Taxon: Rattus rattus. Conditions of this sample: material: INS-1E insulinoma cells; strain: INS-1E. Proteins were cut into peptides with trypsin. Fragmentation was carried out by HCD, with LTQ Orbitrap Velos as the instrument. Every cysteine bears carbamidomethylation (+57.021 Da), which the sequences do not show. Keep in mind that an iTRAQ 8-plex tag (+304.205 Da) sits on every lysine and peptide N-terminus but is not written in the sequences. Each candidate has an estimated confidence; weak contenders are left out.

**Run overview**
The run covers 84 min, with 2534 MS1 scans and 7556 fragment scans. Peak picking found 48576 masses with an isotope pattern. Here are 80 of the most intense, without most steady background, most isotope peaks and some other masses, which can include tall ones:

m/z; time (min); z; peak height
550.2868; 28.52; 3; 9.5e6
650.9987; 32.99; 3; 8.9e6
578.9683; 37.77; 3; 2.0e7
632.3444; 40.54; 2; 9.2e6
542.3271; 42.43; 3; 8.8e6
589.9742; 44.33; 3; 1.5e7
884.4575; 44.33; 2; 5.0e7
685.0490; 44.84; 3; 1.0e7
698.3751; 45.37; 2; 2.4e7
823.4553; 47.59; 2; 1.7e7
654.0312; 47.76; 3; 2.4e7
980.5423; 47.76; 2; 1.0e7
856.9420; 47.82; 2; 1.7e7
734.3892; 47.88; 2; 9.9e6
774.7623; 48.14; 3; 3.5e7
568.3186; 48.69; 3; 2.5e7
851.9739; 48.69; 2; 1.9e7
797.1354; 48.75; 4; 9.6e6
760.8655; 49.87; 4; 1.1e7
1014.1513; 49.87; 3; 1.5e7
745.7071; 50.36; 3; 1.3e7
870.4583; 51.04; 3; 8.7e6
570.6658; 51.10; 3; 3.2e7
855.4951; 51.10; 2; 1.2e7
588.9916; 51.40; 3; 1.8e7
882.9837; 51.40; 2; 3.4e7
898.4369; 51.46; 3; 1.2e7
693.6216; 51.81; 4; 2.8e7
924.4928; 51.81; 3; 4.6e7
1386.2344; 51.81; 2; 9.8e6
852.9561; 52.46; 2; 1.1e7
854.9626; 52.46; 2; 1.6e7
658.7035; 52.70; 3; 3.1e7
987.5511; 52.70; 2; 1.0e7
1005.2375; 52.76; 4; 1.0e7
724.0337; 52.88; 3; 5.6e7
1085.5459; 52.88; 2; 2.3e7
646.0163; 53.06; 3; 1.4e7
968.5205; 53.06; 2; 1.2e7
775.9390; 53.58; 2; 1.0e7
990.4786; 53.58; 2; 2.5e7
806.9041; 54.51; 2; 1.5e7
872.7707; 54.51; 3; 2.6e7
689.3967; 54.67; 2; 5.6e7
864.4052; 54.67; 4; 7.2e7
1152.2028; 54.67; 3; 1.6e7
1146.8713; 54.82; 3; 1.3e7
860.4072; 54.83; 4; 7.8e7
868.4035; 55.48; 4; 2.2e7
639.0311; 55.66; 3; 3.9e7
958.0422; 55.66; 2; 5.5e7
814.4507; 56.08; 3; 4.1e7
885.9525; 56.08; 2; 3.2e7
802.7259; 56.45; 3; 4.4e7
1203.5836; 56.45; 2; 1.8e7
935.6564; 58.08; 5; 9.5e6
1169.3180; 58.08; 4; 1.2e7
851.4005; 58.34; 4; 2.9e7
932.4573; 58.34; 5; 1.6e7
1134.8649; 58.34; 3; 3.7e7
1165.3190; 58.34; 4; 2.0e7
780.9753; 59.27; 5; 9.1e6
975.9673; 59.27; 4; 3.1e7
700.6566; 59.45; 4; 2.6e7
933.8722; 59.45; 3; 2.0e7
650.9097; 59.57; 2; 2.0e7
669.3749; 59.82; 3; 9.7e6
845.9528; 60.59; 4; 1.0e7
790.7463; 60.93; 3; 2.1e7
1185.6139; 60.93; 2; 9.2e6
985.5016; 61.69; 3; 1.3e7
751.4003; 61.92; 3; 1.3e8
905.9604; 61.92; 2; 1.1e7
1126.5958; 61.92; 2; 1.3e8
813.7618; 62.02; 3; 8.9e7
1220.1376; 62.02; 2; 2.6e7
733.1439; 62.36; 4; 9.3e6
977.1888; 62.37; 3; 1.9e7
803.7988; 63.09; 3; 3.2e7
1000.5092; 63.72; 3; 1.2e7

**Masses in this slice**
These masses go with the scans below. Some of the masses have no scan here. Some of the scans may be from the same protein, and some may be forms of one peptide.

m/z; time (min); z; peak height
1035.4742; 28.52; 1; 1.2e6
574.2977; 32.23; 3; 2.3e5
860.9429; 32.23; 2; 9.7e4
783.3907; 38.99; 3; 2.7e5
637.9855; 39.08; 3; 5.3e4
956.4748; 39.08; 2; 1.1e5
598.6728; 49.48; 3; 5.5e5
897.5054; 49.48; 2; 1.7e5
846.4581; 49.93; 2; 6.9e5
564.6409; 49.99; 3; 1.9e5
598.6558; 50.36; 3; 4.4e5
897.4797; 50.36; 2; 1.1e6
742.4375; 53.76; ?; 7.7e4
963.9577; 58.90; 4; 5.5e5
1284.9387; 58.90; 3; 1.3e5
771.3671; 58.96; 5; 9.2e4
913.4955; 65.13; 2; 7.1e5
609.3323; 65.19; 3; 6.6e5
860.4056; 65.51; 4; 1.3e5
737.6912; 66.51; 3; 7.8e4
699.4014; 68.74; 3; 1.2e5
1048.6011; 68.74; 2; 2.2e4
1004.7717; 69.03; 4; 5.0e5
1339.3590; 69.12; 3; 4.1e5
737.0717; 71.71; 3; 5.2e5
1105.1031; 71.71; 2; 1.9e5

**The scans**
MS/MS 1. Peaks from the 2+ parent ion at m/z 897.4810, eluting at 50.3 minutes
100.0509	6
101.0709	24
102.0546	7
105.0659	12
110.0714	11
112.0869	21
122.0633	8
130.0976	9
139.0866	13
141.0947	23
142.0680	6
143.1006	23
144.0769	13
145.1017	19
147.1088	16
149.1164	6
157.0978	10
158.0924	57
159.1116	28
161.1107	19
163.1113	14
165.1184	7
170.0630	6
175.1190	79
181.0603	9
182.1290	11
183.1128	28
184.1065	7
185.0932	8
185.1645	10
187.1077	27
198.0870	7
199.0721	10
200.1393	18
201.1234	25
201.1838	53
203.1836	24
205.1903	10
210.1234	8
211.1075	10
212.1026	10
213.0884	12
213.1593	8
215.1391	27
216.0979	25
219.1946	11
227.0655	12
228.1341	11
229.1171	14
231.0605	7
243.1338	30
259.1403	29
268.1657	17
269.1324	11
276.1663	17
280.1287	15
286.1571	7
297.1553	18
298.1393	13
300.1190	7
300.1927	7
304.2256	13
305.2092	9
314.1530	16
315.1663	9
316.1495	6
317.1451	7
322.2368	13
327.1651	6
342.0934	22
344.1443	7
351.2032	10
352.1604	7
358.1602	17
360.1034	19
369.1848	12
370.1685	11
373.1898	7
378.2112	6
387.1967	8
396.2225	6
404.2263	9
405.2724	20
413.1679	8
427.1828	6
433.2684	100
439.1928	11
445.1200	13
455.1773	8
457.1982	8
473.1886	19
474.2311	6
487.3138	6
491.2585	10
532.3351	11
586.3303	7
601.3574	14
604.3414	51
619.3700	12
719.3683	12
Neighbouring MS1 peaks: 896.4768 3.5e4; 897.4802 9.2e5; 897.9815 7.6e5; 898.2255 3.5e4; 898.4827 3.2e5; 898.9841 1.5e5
Interpretation: QVSVLEDDLSQTR [near certain, 99%]
Protein: Nuclear distribution protein nudE-like 1 (Ndel1, Q78PB6, Rattus norvegicus)
Fragment matches: imm(Q) at 101.0709; imm(E) at 102.0546; imm(R-NH3) at 112.0869; y1-NH3 at 158.0924; y1 at 175.1190; y2-NH3 at 259.1403; y2 at 276.1663; int DLS-H2O at 298.1393; int SVL at 300.1927; tag ion at 305.2092; int DLS at 316.1495; int SQT at 317.1451; int EDD-H2O at 342.0934; int DDL at 344.1443; int LED at 358.1602; int EDD at 360.1034; y3-NH3 at 387.1967; y3 at 404.2263; a1 at 405.2724; b1 at 433.2684; int LEDD at 473.1886; y4-NH3 at 474.2311; y4 at 491.2585; b2 at 532.3351; y5-H2O at 586.3303; b3-H2O at 601.3574; y5 at 604.3414; b3 at 619.3700; y6 at 719.3683

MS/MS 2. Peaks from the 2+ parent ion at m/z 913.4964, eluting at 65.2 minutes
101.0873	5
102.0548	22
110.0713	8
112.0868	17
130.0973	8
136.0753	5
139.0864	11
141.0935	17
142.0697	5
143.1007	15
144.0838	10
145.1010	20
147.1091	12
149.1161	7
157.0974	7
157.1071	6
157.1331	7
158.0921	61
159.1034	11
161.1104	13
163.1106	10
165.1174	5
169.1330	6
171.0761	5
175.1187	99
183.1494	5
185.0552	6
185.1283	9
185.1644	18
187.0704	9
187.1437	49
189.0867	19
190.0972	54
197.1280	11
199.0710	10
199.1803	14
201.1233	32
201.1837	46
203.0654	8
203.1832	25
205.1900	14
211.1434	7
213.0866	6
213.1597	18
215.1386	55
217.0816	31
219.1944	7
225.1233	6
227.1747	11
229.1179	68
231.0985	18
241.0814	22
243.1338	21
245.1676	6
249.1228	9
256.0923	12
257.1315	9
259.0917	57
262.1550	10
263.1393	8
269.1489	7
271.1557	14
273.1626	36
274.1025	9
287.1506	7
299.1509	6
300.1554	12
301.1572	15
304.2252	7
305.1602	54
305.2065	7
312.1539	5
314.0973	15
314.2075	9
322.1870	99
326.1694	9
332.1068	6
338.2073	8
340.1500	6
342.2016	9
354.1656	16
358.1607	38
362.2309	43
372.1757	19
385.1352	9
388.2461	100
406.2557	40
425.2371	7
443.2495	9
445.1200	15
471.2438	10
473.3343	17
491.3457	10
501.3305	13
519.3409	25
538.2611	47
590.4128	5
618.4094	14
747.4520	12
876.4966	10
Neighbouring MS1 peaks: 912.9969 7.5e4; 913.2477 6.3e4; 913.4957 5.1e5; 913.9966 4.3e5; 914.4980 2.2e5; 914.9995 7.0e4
Interpretation: TIVEELLADSEFR [near certain, 99%]
Protein: Deoxynucleotidyltransferase, terminal, interacting protein 2 (Dnttip2, D3ZHM7, Rattus norvegicus)
Fragment matches: imm(E) at 102.0548; imm(R-NH3) at 112.0868; y1-H2O at 157.1071; y1-NH3 at 158.0921; y1 at 175.1187; int ADS-H2O at 256.0923; int ADS at 274.1025; int LAD at 300.1554; y2-NH3 at 305.1602; tag ion at 305.2065; int DSE-H2O at 314.0973; y2 at 322.1870; int DSE at 332.1068; int VEE-H2O at 340.1500; int IVE at 342.2016; int EEL-H2O at 354.1656; int VEE at 358.1607; int EEL at 372.1757; b1 at 406.2557; int IVEE at 471.2438; a2 at 491.3457; b2-H2O at 501.3305; b2 at 519.3409; y4 at 538.2611; a3 at 590.4128; b3 at 618.4094; b4 at 747.4520; b5 at 876.4966

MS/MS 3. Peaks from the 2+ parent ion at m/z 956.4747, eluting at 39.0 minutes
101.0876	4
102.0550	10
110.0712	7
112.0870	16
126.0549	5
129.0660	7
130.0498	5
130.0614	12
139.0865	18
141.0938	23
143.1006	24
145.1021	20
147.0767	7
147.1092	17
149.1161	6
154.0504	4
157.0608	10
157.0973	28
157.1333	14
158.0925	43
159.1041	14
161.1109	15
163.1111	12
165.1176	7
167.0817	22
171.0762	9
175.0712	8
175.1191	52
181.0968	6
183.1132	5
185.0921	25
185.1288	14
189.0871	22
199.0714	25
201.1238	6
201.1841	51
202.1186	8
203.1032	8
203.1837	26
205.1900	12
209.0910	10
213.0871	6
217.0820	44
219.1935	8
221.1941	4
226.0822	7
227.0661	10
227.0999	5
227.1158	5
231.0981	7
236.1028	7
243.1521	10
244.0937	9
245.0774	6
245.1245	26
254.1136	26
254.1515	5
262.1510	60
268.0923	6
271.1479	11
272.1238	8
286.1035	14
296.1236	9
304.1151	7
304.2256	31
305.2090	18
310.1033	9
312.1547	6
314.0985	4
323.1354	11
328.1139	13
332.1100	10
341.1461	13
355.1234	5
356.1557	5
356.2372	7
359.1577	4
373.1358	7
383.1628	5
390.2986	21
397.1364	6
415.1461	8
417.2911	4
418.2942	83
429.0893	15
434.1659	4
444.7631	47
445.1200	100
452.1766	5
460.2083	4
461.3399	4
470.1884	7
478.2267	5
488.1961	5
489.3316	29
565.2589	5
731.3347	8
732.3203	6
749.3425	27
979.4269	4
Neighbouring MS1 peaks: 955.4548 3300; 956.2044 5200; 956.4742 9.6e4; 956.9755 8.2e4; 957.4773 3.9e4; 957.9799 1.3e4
Interpretation: LALSEDTEPSSSESR [near certain, 99%]
Protein: Family with sequence similarity 171, member A2 (Fam171a2, D3ZT47, Rattus norvegicus)
Fragment matches: imm(E) at 102.0550; imm(R-NH3) at 112.0870; y1-NH3 at 158.0925; y1 at 175.1191; y2-NH3 at 245.1245; int PSS-H2O at 254.1136; y2 at 262.1510; int PSS at 272.1238; int SSE-H2O at 286.1035; int SSE at 304.1151; tag ion at 305.2090; int SED-H2O at 314.0985; int SED at 332.1100; int PSSS at 359.1577; a1 at 390.2986; b1 at 418.2942; y4-H2O at 460.2083; a2 at 461.3399; y4 at 478.2267; int PSSSE at 488.1961; b2 at 489.3316; y5 at 565.2589; y7-H2O at 731.3347; y7-NH3 at 732.3203; y7 at 749.3425; y9 at 979.4269

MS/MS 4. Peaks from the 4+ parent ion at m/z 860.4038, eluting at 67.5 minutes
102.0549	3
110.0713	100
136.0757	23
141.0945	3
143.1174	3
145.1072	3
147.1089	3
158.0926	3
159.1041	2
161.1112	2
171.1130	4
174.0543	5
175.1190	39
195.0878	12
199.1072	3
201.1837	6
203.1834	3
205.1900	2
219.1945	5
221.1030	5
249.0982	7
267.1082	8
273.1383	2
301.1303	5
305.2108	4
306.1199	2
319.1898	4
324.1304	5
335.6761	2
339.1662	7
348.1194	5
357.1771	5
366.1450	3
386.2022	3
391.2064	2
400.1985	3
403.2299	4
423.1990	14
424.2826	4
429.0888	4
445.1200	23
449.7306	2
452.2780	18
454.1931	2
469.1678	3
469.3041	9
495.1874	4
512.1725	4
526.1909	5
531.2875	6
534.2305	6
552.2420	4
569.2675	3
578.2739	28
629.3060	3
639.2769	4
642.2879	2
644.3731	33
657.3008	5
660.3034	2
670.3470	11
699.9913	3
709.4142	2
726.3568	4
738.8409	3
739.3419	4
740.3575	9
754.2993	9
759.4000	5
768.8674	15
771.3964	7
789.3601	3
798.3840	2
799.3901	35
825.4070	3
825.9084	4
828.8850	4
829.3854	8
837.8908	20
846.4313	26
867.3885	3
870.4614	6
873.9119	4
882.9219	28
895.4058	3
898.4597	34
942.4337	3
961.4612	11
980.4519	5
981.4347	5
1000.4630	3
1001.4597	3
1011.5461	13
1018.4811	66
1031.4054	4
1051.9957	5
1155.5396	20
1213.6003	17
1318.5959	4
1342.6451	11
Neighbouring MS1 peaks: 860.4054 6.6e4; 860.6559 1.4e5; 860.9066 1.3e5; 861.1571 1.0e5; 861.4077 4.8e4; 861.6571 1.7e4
Interpretation: no confident match

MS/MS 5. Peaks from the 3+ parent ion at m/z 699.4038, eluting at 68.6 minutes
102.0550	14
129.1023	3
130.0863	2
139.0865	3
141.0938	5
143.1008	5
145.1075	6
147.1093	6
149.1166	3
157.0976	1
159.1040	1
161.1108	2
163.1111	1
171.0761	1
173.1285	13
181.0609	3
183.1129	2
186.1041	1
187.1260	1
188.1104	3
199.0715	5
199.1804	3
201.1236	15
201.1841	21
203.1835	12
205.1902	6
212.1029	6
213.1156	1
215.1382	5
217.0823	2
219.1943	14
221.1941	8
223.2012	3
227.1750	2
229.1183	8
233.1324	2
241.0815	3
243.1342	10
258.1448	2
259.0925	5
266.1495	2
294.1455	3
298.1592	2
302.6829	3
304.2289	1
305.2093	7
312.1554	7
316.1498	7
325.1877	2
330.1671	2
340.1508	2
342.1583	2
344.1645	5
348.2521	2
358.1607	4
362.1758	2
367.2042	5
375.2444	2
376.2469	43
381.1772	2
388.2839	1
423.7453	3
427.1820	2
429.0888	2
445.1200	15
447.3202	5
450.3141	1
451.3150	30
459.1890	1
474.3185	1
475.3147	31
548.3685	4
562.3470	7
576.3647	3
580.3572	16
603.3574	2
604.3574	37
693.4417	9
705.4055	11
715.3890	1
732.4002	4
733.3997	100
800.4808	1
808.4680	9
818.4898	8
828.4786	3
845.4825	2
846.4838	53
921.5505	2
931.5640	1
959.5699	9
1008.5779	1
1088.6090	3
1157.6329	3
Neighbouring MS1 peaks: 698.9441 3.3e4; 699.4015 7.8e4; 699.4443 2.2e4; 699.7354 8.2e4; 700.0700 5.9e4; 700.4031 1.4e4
Interpretation: AVEELLESLDLEK [near certain, 99%]
Protein: Unconventional myosin-XVIIIa (Myo18a, D3ZFD0, Rattus norvegicus)
Fragment matches: imm(E) at 102.0550; int SL-CO at 173.1285; int SL-H2O at 183.1129; int ES-H2O at 199.0715; int LL-CO at 199.1804; int SL at 201.1236; int EL-CO at 215.1382; int ES at 217.0823; int LL at 227.1750; int VE at 229.1183; int EE-H2O at 241.0815; int EL at 243.1342; int EE at 259.0925; tag ion at 305.2093; int LES-H2O at 312.1554; int SLD at 316.1498; int LES at 330.1671; int VEE-H2O at 340.1508; a1 at 348.2521; int VEE at 358.1607; b1 at 376.2469; a2 at 447.3202; y1 at 451.3150; b2 at 475.3147; y2-H2O at 562.3470; a3 at 576.3647; y2 at 580.3572; b3 at 604.3574; y3 at 693.4417; a4 at 705.4055; b4-H2O at 715.3890; b4 at 733.3997; y4 at 808.4680; a5 at 818.4898; b5-H2O at 828.4786; b5 at 846.4838; y5 at 921.5505; a6 at 931.5640; b6 at 959.5699; y6 at 1008.5779; b7 at 1088.6090; b8-H2O at 1157.6329

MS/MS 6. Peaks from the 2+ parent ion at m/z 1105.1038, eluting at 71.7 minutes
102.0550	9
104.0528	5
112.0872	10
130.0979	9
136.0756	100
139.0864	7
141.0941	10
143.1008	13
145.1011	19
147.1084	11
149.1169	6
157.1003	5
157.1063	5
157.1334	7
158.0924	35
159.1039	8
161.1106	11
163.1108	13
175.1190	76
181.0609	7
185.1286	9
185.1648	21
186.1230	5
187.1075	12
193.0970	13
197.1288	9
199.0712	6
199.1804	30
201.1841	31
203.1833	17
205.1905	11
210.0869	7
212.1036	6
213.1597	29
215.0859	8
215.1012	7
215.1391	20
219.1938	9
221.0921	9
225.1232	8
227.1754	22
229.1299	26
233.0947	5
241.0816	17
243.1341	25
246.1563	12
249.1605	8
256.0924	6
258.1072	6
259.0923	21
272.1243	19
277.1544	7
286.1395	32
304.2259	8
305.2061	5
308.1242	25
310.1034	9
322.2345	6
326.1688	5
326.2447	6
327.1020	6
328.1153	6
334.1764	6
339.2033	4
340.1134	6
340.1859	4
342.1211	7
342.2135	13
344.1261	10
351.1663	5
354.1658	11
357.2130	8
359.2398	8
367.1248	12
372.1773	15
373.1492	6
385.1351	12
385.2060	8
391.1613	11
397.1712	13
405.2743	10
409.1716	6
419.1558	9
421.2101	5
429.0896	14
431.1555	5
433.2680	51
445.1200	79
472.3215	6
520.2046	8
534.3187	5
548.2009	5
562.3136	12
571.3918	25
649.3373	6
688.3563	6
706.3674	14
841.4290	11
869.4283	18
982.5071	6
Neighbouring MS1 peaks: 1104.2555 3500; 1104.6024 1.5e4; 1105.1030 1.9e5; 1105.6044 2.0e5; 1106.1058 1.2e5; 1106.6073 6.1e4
Interpretation: QESGYLIEEIGDVLLAR [near certain, 99%]
Protein: Rho guanine nucleotide exchange factor 1 (Arhgef1, Q9Z1I6, Rattus norvegicus)
Fragment matches: imm(E) at 102.0550; imm(R-NH3) at 112.0872; imm(Y) at 136.0756; y1-H2O at 157.1063; y1-NH3 at 158.0924; y1 at 175.1190; y2-NH3 at 229.1299; y2 at 246.1563; int GDV at 272.1243; int IGD at 286.1395; int SGY at 308.1242; int VLL at 326.2447; int GYL at 334.1764; y3-NH3 at 342.2135; int IEE-H2O at 354.1658; y3 at 359.2398; int IEE at 372.1773; int IGDV at 385.2060; a1 at 405.2743; int SGYL at 421.2101; b1 at 433.2680; y4 at 472.3215; a2 at 534.3187; b2 at 562.3136; y5 at 571.3918; b3 at 649.3373; b4-H2O at 688.3563; b4 at 706.3674; a5 at 841.4290; b5 at 869.4283; b6 at 982.5071

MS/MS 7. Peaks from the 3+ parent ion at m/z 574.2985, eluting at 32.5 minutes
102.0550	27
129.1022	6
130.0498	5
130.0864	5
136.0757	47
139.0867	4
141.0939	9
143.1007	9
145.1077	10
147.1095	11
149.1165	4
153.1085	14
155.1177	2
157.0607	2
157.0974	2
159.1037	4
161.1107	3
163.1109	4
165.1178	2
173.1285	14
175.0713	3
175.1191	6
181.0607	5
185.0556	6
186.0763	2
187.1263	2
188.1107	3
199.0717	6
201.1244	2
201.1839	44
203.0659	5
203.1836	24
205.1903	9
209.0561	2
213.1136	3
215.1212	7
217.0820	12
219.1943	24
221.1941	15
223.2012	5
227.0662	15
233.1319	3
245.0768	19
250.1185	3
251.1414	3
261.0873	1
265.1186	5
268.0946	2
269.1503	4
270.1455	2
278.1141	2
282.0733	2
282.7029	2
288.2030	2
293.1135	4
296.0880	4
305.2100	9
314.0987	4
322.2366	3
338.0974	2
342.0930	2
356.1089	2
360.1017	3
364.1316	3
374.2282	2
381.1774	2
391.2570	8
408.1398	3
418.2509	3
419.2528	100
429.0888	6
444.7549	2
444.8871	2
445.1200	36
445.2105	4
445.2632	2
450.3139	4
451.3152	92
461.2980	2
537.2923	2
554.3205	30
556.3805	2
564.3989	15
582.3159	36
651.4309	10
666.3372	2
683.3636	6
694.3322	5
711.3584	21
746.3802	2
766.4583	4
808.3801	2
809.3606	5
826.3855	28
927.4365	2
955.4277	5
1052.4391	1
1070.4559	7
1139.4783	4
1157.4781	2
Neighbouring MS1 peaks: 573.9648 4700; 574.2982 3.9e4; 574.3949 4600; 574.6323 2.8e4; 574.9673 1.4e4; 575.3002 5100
Interpretation: NYEDEDSLK [near certain, 99%]
Protein: DNA topoisomerase 2-alpha (Top2a, P41516, Rattus norvegicus)
Fragment matches: imm(E) at 102.0550; imm(Y) at 136.0757; int SL-CO at 173.1285; int DS-CO at 175.0713; int DS-H2O at 185.0556; int SL at 201.1244; int DS at 203.0659; int ED-CO at 217.0820; int ED-H2O at 227.0662; int ED at 245.0768; int YE-CO at 265.1186; y2(2+) at 282.7029; int YE at 293.1135; tag ion at 305.2100; int DED-H2O at 342.0930; int DED at 360.1017; a1 at 391.2570; int YED at 408.1398; b1 at 419.2528; y1 at 451.3152; a2 at 554.3205; y2 at 564.3989; b2 at 582.3159; y3 at 651.4309; a3 at 683.3636; b3-NH3 at 694.3322; b3 at 711.3584; y4 at 766.4583; b4-H2O at 808.3801; b4-NH3 at 809.3606; b4 at 826.3855; a5 at 927.4365; b5 at 955.4277; b6-H2O at 1052.4391; b6 at 1070.4559; b7-H2O at 1139.4783; b7 at 1157.4781

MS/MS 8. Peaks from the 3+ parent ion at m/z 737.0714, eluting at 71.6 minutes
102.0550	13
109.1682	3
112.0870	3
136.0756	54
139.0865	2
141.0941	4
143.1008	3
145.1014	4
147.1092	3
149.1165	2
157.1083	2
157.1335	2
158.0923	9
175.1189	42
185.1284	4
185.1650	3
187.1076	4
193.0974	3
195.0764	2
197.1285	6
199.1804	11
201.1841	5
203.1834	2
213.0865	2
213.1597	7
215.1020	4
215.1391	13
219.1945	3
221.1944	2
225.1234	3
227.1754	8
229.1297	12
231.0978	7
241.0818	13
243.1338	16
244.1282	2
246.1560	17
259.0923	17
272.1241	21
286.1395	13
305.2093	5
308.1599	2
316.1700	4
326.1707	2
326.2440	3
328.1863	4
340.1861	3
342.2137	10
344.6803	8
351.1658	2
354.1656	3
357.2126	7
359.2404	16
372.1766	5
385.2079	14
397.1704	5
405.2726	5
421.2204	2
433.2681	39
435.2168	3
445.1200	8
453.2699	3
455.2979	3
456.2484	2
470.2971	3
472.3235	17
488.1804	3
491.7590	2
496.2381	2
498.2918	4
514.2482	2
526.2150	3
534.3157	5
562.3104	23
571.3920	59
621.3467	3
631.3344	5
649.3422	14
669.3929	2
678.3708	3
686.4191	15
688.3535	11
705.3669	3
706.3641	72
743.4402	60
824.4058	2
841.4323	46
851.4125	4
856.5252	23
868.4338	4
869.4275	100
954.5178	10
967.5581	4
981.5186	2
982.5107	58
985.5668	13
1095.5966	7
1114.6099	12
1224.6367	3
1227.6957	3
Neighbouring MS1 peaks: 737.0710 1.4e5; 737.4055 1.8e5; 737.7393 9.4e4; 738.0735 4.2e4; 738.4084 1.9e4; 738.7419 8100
Same neutral mass as scan 6, at another charge and at about the same time. Recurring here: scan 6's b4, b5, b6, y1, y2, y3, y4 and y5.
Interpretation: QESGYLIEEIGDVLLAR [near certain, 99%]
Protein: Rho guanine nucleotide exchange factor 1 (Arhgef1, Q9Z1I6, Rattus norvegicus)
Fragment matches: imm(E) at 102.0550; imm(R-NH3) at 112.0870; imm(Y) at 136.0756; y1-H2O at 157.1083; int LA-CO at 157.1335; y1-NH3 at 158.0923; y1 at 175.1189; int LA at 185.1284; int VL-CO at 185.1650; int DV-CO at 187.1076; int LI-CO at 199.1804; int VL at 213.1597; int DV at 215.1020; int IE-CO at 215.1391; int IE-H2O at 225.1234; int LI at 227.1754; y2-NH3 at 229.1297; int EE-CO at 231.0978; int EE-H2O at 241.0818; int IE at 243.1338; y2 at 246.1560; int EE at 259.0923; int GDV at 272.1241; int IGD at 286.1395; tag ion at 305.2093; int VLL at 326.2440; int DVL at 328.1863; y3-NH3 at 342.2137; int IEE-H2O at 354.1656; y3 at 359.2404; int IEE at 372.1766; int IGDV at 385.2079; a1 at 405.2726; b1 at 433.2681; y4-NH3 at 455.2979; y4 at 472.3235; a2 at 534.3157; b2 at 562.3104; y5 at 571.3920; a3 at 621.3467; b3-H2O at 631.3344; b3 at 649.3422; y6-NH3 at 669.3929; a4 at 678.3708; y6 at 686.4191; b4-H2O at 688.3535; b4 at 706.3641; y7 at 743.4402; a5 at 841.4323; b5-H2O at 851.4125; y8 at 856.5252; b5 at 869.4275; a6 at 954.5178; y9-H2O at 967.5581; b6 at 982.5107; y9 at 985.5668; b7 at 1095.5966; y10 at 1114.6099; b8 at 1224.6367; y11 at 1227.6957

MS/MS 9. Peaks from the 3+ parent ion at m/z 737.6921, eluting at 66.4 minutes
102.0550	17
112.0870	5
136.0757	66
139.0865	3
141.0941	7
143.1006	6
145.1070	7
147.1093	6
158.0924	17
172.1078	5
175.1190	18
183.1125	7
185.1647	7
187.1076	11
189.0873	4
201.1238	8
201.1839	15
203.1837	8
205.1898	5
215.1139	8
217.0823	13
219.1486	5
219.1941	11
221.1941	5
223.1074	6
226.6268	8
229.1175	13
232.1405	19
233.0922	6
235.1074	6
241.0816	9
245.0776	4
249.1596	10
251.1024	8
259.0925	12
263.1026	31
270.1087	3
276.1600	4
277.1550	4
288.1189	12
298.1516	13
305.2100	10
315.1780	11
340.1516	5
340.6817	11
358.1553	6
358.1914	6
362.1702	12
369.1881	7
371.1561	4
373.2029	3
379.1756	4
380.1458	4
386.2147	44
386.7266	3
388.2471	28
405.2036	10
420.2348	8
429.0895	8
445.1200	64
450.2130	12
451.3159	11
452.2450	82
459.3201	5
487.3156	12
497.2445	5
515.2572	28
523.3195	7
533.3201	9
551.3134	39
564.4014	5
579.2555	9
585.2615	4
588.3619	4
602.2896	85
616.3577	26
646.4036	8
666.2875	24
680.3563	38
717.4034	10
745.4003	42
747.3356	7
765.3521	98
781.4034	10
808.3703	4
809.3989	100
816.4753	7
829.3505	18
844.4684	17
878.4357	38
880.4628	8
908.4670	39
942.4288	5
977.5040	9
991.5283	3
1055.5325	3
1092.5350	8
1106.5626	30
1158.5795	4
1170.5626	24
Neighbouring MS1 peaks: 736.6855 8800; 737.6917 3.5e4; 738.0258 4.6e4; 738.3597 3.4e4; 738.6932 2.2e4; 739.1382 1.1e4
Interpretation: M[Oxidation]VEEVFDVLYSEAM[Oxidation]GR [near certain, 99%]
Protein: General transcription factor II-I repeat domain-containing protein 1 (Gtf2ird1, A0A0G2K5X2, Rattus norvegicus)
Fragment matches: imm(E) at 102.0550; imm(R-NH3) at 112.0870; imm(Y) at 136.0757; y1-NH3 at 158.0924; y1 at 175.1190; y2-NH3 at 215.1139; y2 at 232.1405; int SEA-H2O at 270.1087; int SEA at 288.1189; tag ion at 305.2100; y3-CH4SO at 315.1780; int VEE-H2O at 340.1516; int VEE at 358.1553; int VFD at 362.1702; y3 at 379.1756; int YSE at 380.1458; y4-CH4SO at 386.2147; y4 at 450.2130; b1 at 452.2450; b2-CH4SO at 487.3156; y5-CH4SO at 515.2572; a2 at 523.3195; b2 at 551.3134; y5 at 579.2555; y6-CH4SO at 602.2896; b3-CH4SO at 616.3577; y6 at 666.2875; b3 at 680.3563; b4-CH4SO at 745.4003; y7-CH4SO at 765.3521; a4 at 781.4034; b4 at 809.3989; y7 at 829.3505; b5-CH4SO at 844.4684; y8-CH4SO at 878.4357; a5 at 880.4628; b5 at 908.4670; y8 at 942.4288; y9-CH4SO at 977.5040; b6-CH4SO at 991.5283; b6 at 1055.5325; y10-CH4SO at 1092.5350; b7-CH4SO at 1106.5626; b7 at 1170.5626

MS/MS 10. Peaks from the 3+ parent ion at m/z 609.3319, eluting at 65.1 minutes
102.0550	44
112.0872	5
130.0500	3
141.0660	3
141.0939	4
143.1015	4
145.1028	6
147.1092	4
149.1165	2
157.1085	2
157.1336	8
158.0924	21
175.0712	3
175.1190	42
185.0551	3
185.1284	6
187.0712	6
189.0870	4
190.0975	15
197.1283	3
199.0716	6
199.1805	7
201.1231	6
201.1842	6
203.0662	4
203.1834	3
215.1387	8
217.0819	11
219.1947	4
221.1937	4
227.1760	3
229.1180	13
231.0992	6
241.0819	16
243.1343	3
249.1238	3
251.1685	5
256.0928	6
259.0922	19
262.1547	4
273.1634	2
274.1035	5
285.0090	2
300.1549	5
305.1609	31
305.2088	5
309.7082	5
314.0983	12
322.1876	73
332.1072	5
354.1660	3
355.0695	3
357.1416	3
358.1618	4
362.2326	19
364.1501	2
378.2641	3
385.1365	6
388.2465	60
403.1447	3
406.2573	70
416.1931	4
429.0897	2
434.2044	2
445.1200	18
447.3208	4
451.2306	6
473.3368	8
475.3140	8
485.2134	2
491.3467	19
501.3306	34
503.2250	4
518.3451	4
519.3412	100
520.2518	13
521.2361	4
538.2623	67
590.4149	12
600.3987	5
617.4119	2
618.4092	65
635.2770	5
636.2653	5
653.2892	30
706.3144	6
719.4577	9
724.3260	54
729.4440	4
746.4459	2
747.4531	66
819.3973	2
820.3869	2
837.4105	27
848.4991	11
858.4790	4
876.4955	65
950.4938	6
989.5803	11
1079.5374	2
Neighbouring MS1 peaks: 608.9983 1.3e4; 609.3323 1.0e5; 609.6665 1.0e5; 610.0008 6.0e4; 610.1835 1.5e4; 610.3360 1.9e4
The same neutral mass as scan 2, in a different charge state and at about the same time. Recurring here: scan 2's b1, b2, b3, b4, b5, y1, y2 and y4.
Interpretation: TIVEELLADSEFR [near certain, 99%]
Protein: Deoxynucleotidyltransferase, terminal, interacting protein 2 (Dnttip2, D3ZHM7, Rattus norvegicus)
Fragment matches: imm(E) at 102.0550; imm(R-NH3) at 112.0872; y1-H2O at 157.1085; int LA-CO at 157.1336; y1-NH3 at 158.0924; int DS-CO at 175.0712; y1 at 175.1190; int DS-H2O at 185.0551; int LA at 185.1284; int AD at 187.0712; int SE-CO at 189.0870; int SE-H2O at 199.0716; int LL-CO at 199.1805; int VE-CO at 201.1231; int DS at 203.0662; int EL-CO at 215.1387; int SE at 217.0819; int LL at 227.1760; int VE at 229.1180; int EE-CO at 231.0992; int EE-H2O at 241.0819; int EL at 243.1343; int ADS-H2O at 256.0928; int EE at 259.0922; int ADS at 274.1035; int LAD at 300.1549; y2-NH3 at 305.1609; tag ion at 305.2088; int DSE-H2O at 314.0983; y2 at 322.1876; int DSE at 332.1072; int VEE at 358.1618; int SEF at 364.1501; a1 at 378.2641; int ADSE at 403.1447; b1 at 406.2573; y3-NH3 at 434.2044; y3 at 451.2306; a2 at 491.3467; b2-H2O at 501.3306; b2 at 519.3412; y4-H2O at 520.2518; y4-NH3 at 521.2361; y4 at 538.2623; a3 at 590.4149; b3-H2O at 600.3987; b3 at 618.4092; y5-H2O at 635.2770; y5-NH3 at 636.2653; y5 at 653.2892; y6-H2O at 706.3144; a4 at 719.4577; y6 at 724.3260; b4-H2O at 729.4440; b4 at 747.4531; y7-H2O at 819.3973; y7-NH3 at 820.3869; y7 at 837.4105; a5 at 848.4991; b5 at 876.4955; y8 at 950.4938; b6 at 989.5803; y9 at 1079.5374

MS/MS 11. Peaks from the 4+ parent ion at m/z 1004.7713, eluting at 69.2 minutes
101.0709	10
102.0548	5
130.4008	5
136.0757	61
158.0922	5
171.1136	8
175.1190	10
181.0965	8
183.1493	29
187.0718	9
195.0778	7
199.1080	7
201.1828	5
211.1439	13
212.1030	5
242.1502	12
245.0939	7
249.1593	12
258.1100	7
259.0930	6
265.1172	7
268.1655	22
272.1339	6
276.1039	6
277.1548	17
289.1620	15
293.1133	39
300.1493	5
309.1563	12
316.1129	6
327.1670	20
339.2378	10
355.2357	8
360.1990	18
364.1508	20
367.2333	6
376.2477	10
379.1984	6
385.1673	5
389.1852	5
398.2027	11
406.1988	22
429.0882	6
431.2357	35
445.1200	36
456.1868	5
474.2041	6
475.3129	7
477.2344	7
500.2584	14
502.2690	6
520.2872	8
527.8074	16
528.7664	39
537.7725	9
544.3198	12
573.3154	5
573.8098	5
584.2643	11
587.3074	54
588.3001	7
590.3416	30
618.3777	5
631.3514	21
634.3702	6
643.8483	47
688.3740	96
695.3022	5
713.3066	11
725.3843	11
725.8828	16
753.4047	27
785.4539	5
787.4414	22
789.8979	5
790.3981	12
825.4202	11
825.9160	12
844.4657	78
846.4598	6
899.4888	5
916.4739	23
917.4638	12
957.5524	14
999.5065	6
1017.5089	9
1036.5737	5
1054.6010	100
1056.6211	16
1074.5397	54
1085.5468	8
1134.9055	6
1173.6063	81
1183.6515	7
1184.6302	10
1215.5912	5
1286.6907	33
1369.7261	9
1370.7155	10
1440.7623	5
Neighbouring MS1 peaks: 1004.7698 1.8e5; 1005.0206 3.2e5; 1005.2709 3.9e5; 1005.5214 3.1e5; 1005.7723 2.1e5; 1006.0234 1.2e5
Interpretation: GLDYYTGVIYEAVLLQM[Oxidation]PTQAGEEPLGVGSIAAGGR [near certain, 99%]
Protein: Histidine--tRNA ligase, cytoplasmic (Hars1, Q4QQV4, Rattus norvegicus)
Fragment matches: imm(Q) at 101.0709; imm(E) at 102.0548; imm(Y) at 136.0757; y1-NH3 at 158.0922; int AV at 171.1136; y1 at 175.1190; int PT-H2O at 181.0965; int PL-CO at 183.1493; int GE at 187.0718; int PT at 199.1080; int PL at 211.1439; int LQ at 242.1502; int M[Oxidation]P at 245.0939; int IY-CO at 249.1593; int AGE at 258.1100; int EE at 259.0930; int YT at 265.1172; int PLG at 268.1655; y3-NH3 at 272.1339; int QM[Oxidation] at 276.1039; int IY at 277.1548; y3 at 289.1620; int YE at 293.1133; int PTQ-H2O at 309.1563; int GEE at 316.1129; int PTQ at 327.1670; int LLQ at 355.2357; y4 at 360.1990; int YEA at 364.1508; int PLGV at 367.2333; int LQM[Oxidation] at 389.1852; int PTQA at 398.2027; int IYE at 406.1988; y5 at 431.2357; int QM[Oxidation]PT at 474.2041; b2 at 475.3129; int IYEA at 477.2344; int LLQM[Oxidation] at 502.2690; y12(2+) at 527.8074; y6 at 544.3198; int PTQAGE at 584.2643; b3 at 590.3416; y7 at 631.3514; y8 at 688.3740; b4 at 753.4047; y9 at 787.4414; y10 at 844.4657; b5 at 916.4739; b5+i at 917.4638; y11 at 957.5524; b6-H2O at 999.5065; b6 at 1017.5089; y12-H2O at 1036.5737; y12 at 1054.6010; b7 at 1074.5397; b8 at 1173.6063; y13 at 1183.6515; b9 at 1286.6907; y15 at 1369.7261; y15+i at 1370.7155; y16 at 1440.7623

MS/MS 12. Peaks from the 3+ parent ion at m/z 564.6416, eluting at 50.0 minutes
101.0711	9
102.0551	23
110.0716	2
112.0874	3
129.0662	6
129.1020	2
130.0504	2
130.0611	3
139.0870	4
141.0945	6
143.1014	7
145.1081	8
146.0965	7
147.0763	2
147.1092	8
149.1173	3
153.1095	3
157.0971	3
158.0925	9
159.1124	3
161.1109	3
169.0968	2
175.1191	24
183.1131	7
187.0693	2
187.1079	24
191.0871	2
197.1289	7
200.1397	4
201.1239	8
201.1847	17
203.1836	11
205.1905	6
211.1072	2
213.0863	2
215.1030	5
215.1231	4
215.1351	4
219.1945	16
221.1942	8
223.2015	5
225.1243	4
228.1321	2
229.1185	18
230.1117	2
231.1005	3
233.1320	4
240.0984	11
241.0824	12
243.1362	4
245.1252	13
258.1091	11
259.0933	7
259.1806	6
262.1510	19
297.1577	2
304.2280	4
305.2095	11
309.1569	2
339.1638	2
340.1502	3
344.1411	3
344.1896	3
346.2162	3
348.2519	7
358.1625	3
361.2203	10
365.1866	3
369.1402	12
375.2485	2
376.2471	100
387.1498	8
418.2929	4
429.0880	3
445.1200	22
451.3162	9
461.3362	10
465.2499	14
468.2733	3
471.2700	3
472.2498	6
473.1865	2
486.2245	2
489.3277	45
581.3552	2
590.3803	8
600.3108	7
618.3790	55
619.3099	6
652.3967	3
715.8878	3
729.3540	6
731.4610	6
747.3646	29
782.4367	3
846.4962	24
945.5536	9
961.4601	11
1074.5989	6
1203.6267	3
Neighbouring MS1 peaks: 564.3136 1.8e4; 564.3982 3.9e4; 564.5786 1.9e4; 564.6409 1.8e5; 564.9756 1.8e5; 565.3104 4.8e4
Interpretation: ALEIDVEEQVSR [near certain, 99%]
Protein: A-kinase anchoring protein 9 (Akap9, A0A0G2K548, Rattus norvegicus)
Fragment matches: imm(Q) at 101.0711; imm(E) at 102.0551; imm(R-NH3) at 112.0874; y1-NH3 at 158.0925; int VS-CO at 159.1124; int VS-H2O at 169.0968; y1 at 175.1191; int VS at 187.1079; int QV-CO at 200.1397; int ID-CO at 201.1239; int DV at 215.1030; int LE-CO at 215.1351; int LE-H2O at 225.1243; int QV at 228.1321; int ID at 229.1185; int EQ-CO at 230.1117; int EE-CO at 231.1005; int EQ-H2O at 240.0984; int EE-H2O at 241.0824; int LE at 243.1362; y2-NH3 at 245.1252; int EQ at 258.1091; int EE at 259.0933; y2 at 262.1510; tag ion at 305.2095; int EID-H2O at 340.1502; int DVE at 344.1411; y3-NH3 at 344.1896; a1 at 348.2519; int EID at 358.1625; y3 at 361.2203; int EEQ-H2O at 369.1402; b1 at 376.2471; int EEQ at 387.1498; a2 at 461.3362; y4-H2O at 471.2700; y4-NH3 at 472.2498; int DVEE at 473.1865; int VEEQ at 486.2245; b2 at 489.3277; a3 at 590.3803; y5-H2O at 600.3108; b3 at 618.3790; y6-H2O at 729.3540; b4 at 731.4610; y6 at 747.3646; b5 at 846.4962; b6 at 945.5536; y8 at 961.4601; b7 at 1074.5989

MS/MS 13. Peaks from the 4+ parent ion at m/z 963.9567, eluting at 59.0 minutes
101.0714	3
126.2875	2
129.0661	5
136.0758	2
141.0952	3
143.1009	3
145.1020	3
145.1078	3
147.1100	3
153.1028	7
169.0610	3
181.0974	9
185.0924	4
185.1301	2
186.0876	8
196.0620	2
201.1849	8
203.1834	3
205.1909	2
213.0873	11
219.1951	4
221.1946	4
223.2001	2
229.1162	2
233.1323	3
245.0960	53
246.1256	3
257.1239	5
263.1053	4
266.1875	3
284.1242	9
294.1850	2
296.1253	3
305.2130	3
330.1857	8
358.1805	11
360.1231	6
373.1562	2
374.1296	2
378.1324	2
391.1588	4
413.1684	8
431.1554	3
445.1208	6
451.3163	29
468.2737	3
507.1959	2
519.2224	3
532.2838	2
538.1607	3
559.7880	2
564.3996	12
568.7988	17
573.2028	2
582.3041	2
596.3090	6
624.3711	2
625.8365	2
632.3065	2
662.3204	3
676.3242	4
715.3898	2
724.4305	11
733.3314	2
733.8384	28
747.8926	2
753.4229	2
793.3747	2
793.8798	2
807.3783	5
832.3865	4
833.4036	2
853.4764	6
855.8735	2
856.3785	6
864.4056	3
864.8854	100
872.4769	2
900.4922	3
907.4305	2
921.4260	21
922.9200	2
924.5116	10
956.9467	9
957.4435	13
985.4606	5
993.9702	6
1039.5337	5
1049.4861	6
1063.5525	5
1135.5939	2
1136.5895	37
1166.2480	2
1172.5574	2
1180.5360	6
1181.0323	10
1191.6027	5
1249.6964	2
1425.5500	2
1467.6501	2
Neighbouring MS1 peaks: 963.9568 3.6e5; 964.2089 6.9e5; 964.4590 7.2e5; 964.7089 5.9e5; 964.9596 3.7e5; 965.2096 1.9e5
Interpretation: YREFYQCDFDIAGQFDPM[Oxidation]IPDAECLK [near certain, 99%]
Protein: Histidine--tRNA ligase, cytoplasmic (Hars1, Q4QQV4, Rattus norvegicus)
Fragment matches: imm(Q) at 101.0714; int AG at 129.0661; imm(Y) at 136.0758; int DP-CO at 185.0924; int IA at 185.1301; int GQ at 186.0876; int DP at 213.0873; int DI at 229.1162; int PM[Oxidation] at 245.0960; int AGQ at 257.1239; int DF at 263.1053; int PDA at 284.1242; tag ion at 305.2130; int PM[Oxidation]I at 358.1805; int DPM[Oxidation] at 360.1231; int DFD at 378.1324; int QFD at 391.1588; int PDAE at 413.1684; y1 at 451.3163; b1 at 468.2737; int FDPM[Oxidation] at 507.1959; b5(2+) at 532.2838; int CDFD at 538.1607; y7-H2O(2+) at 559.7880; y2 at 564.3996; y7(2+) at 568.7988; int PDAEC at 573.2028; b6(2+) at 596.3090; b2 at 624.3711; b7(2+) at 676.3242; y3 at 724.4305; b8(2+) at 733.8384; b3 at 753.4229; b9(2+) at 807.3783; y4 at 853.4764; b10-H2O(2+) at 855.8735; b10-NH3(2+) at 856.3785; b10(2+) at 864.8854; b4 at 900.4922; b11(2+) at 921.4260; y5 at 924.5116; b12(2+) at 956.9467; b12(2+)+i at 957.4435; b13(2+) at 985.4606; y6 at 1039.5337; b14(2+) at 1049.4861; b5 at 1063.5525; y7 at 1136.5895; b16(2+) at 1180.5360; b16(2+)+i at 1181.0323; b6 at 1191.6027; y8 at 1249.6964

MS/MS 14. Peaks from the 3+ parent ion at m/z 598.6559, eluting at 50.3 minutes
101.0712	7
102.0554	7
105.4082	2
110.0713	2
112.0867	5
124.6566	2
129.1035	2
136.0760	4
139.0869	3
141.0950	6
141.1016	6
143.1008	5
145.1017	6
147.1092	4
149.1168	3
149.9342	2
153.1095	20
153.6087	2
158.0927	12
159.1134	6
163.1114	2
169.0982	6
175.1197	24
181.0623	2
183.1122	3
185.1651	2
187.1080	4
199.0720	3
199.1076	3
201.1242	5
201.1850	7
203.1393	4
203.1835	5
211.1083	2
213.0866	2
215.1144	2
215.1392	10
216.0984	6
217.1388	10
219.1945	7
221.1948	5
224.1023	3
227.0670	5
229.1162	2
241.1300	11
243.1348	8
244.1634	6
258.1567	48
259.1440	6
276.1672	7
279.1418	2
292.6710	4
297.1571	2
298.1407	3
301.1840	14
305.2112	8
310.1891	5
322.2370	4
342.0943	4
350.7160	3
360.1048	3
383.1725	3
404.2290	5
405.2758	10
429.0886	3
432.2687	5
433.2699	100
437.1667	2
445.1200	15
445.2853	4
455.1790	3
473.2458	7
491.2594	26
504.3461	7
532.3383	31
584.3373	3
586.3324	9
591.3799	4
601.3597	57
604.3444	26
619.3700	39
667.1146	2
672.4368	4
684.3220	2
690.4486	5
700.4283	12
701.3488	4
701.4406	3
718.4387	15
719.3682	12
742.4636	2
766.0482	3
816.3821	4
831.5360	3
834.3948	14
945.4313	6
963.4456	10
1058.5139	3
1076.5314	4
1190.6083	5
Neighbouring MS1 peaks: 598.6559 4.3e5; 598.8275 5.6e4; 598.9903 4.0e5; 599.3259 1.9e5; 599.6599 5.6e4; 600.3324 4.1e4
The same neutral mass as scan 1, at another charge and at about the same time. The peaks in common include that scan's b2, b3, y1, y2, y3, y4, y5 and y6.
Interpretation: QVSVLEDDLSQTR [near certain, 99%]
Protein: Nuclear distribution protein nudE-like 1 (Ndel1, Q78PB6, Rattus norvegicus)
Fragment matches: imm(Q) at 101.0712; imm(E) at 102.0554; imm(R-NH3) at 112.0867; y1-NH3 at 158.0927; int VS-CO at 159.1134; int VS-H2O at 169.0982; y1 at 175.1197; int LS-H2O at 183.1122; int VS at 187.1080; int LS at 201.1242; int LE-CO at 215.1392; int SQ at 216.0984; int DL at 229.1162; int LE at 243.1348; y2-H2O at 258.1567; y2-NH3 at 259.1440; y2 at 276.1672; tag ion at 305.2112; int EDD-H2O at 342.0943; int EDD at 360.1048; y3 at 404.2290; a1 at 405.2758; b1 at 433.2699; y4-H2O at 473.2458; y4 at 491.2594; a2 at 504.3461; b2 at 532.3383; y5-H2O at 586.3324; a3 at 591.3799; b3-H2O at 601.3597; y5 at 604.3444; b3 at 619.3700; a4 at 690.4486; b4-H2O at 700.4283; y6-H2O at 701.3488; b4-H2O+i at 701.4406; b4 at 718.4387; y6 at 719.3682; y7-H2O at 816.3821; b5 at 831.5360; y7 at 834.3948; y8-H2O at 945.4313; y8 at 963.4456; y9-H2O at 1058.5139; y9 at 1076.5314; b8 at 1190.6083

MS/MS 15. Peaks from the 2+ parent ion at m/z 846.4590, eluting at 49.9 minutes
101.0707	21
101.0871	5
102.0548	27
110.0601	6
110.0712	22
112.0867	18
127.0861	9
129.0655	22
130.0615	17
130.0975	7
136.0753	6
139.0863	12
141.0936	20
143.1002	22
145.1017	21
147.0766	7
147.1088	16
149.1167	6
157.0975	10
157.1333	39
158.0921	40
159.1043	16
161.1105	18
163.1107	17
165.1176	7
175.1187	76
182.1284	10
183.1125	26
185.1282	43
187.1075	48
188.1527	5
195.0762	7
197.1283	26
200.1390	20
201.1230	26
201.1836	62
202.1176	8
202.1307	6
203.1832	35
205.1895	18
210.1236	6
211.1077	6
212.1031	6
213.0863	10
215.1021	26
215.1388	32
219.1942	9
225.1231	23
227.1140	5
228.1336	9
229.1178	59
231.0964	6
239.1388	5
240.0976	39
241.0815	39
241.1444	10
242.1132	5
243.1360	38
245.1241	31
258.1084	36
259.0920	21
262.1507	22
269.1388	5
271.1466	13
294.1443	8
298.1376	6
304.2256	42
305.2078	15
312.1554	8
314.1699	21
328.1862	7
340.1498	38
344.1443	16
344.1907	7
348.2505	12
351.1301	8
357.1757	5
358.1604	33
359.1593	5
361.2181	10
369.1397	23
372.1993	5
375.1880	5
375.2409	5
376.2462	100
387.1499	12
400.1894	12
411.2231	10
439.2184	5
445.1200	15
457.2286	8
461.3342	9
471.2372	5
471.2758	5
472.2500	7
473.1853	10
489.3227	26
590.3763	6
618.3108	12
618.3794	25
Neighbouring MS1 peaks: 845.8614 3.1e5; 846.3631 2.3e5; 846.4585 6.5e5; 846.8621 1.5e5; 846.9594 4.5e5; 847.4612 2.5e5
Same neutral mass as scan 12, in a different charge state and at about the same time. Shared peaks include scan 12's b1, b2, b3, y1, y2 and y3.
Interpretation: ALEIDVEEQVSR [near certain, 99%]
Protein: A-kinase anchoring protein 9 (Akap9, A0A0G2K548, Rattus norvegicus)
Fragment matches: imm(Q) at 101.0707; imm(E) at 102.0548; imm(R-NH3) at 112.0867; y1-NH3 at 158.0921; y1 at 175.1187; y2-NH3 at 245.1241; y2 at 262.1507; tag ion at 305.2078; int IDV at 328.1862; int EID-H2O at 340.1498; int DVE at 344.1443; y3-NH3 at 344.1907; a1 at 348.2505; int EQV at 357.1757; int EID at 358.1604; int EID+i at 359.1593; y3 at 361.2181; int EEQ-H2O at 369.1397; b1 at 376.2462; int EEQ at 387.1499; int EIDV at 457.2286; a2 at 461.3342; int LEID at 471.2372; y4-H2O at 471.2758; y4-NH3 at 472.2500; int DVEE at 473.1853; b2 at 489.3227; a3 at 590.3763; y5 at 618.3108; b3 at 618.3794

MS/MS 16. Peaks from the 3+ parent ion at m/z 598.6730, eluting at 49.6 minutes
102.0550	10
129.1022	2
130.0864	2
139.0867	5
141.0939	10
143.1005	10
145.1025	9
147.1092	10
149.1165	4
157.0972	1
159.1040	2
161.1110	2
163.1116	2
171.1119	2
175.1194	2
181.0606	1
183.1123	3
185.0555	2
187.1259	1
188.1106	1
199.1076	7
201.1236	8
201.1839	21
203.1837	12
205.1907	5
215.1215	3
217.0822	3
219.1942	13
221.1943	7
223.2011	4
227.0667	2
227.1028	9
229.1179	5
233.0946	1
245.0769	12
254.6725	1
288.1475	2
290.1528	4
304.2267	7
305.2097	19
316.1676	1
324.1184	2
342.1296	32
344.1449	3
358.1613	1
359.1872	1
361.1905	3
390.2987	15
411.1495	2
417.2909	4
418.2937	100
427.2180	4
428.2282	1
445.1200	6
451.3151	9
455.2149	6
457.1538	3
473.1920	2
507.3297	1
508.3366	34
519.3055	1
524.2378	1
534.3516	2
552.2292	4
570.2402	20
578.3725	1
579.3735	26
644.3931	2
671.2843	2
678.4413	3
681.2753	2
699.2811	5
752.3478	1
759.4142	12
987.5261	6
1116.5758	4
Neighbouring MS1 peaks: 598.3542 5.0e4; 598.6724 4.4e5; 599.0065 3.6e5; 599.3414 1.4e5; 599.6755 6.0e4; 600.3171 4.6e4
Interpretation: IPEDLDEVAGK [near certain, 99%]
Protein: MORC family CW-type zinc finger 3 (Morc3, A0A096MIX0, Rattus norvegicus)
Fragment matches: imm(E) at 102.0550; y2(2+) at 254.6725; tag ion at 305.2097; int PED-H2O at 324.1184; int PED at 342.1296; int DLD at 344.1449; int EDL at 358.1613; a1 at 390.2987; b1 at 418.2937; y1 at 451.3151; int PEDL at 455.2149; int EDLD at 473.1920; y2 at 508.3366; int PEDLD at 570.2402; y3 at 579.3735; b3 at 644.3931; y4 at 678.4413; int PEDLDE at 699.2811; b4 at 759.4142; b6 at 987.5261; b7 at 1116.5758

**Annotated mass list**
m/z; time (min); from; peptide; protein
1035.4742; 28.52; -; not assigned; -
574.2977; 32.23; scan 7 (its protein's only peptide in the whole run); NYEDEDSLK; Top2a (rests on one peptide)
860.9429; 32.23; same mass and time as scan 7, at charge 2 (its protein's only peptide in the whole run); NYEDEDSLK; Top2a (rests on one peptide)
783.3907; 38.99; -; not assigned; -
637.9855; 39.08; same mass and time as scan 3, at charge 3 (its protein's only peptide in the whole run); LALSEDTEPSSSESR; Fam171a2 (rests on one peptide)
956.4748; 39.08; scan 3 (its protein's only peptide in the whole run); LALSEDTEPSSSESR; Fam171a2 (rests on one peptide)
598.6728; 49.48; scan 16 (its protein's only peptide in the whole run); IPEDLDEVAGK; Morc3 (rests on one peptide)
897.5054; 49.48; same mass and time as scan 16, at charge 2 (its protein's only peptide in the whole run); IPEDLDEVAGK; Morc3 (rests on one peptide)
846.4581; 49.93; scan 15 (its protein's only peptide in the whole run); ALEIDVEEQVSR; Akap9 (rests on one peptide)
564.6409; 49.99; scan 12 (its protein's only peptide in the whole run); ALEIDVEEQVSR; Akap9 (rests on one peptide)
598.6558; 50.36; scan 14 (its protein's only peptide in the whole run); QVSVLEDDLSQTR; Ndel1 (rests on one peptide)
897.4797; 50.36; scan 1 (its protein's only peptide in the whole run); QVSVLEDDLSQTR; Ndel1 (rests on one peptide)
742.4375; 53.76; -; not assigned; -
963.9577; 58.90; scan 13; YREFYQCDFDIAGQFDPM[Oxidation]IPDAECLK; Hars1
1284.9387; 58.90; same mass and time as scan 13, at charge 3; YREFYQCDFDIAGQFDPM[Oxidation]IPDAECLK; Hars1
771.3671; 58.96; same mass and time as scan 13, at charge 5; YREFYQCDFDIAGQFDPM[Oxidation]IPDAECLK; Hars1
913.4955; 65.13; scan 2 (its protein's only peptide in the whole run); TIVEELLADSEFR; Dnttip2 (rests on one peptide)
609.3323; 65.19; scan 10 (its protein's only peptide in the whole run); TIVEELLADSEFR; Dnttip2 (rests on one peptide)
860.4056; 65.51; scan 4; not assigned; -
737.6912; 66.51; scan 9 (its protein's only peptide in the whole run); M[Oxidation]VEEVFDVLYSEAM[Oxidation]GR; Gtf2ird1 (rests on one peptide)
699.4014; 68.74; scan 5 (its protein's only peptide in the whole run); AVEELLESLDLEK; Myo18a (rests on one peptide)
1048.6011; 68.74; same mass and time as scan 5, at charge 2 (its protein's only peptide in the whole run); AVEELLESLDLEK; Myo18a (rests on one peptide)
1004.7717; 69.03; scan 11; GLDYYTGVIYEAVLLQM[Oxidation]PTQAGEEPLGVGSIAAGGR; Hars1
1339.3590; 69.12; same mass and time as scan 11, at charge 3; GLDYYTGVIYEAVLLQM[Oxidation]PTQAGEEPLGVGSIAAGGR; Hars1
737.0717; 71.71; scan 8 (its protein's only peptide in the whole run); QESGYLIEEIGDVLLAR; Arhgef1 (rests on one peptide)
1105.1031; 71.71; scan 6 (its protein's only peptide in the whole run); QESGYLIEEIGDVLLAR; Arhgef1 (rests on one peptide)

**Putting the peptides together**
- Scans 11 and 13: 2 peptides of Histidine--tRNA ligase, cytoplasmic (Hars1, Q4QQV4, Rattus norvegicus). These scans cover residues 168-193 and 327-362 of its 508 residues.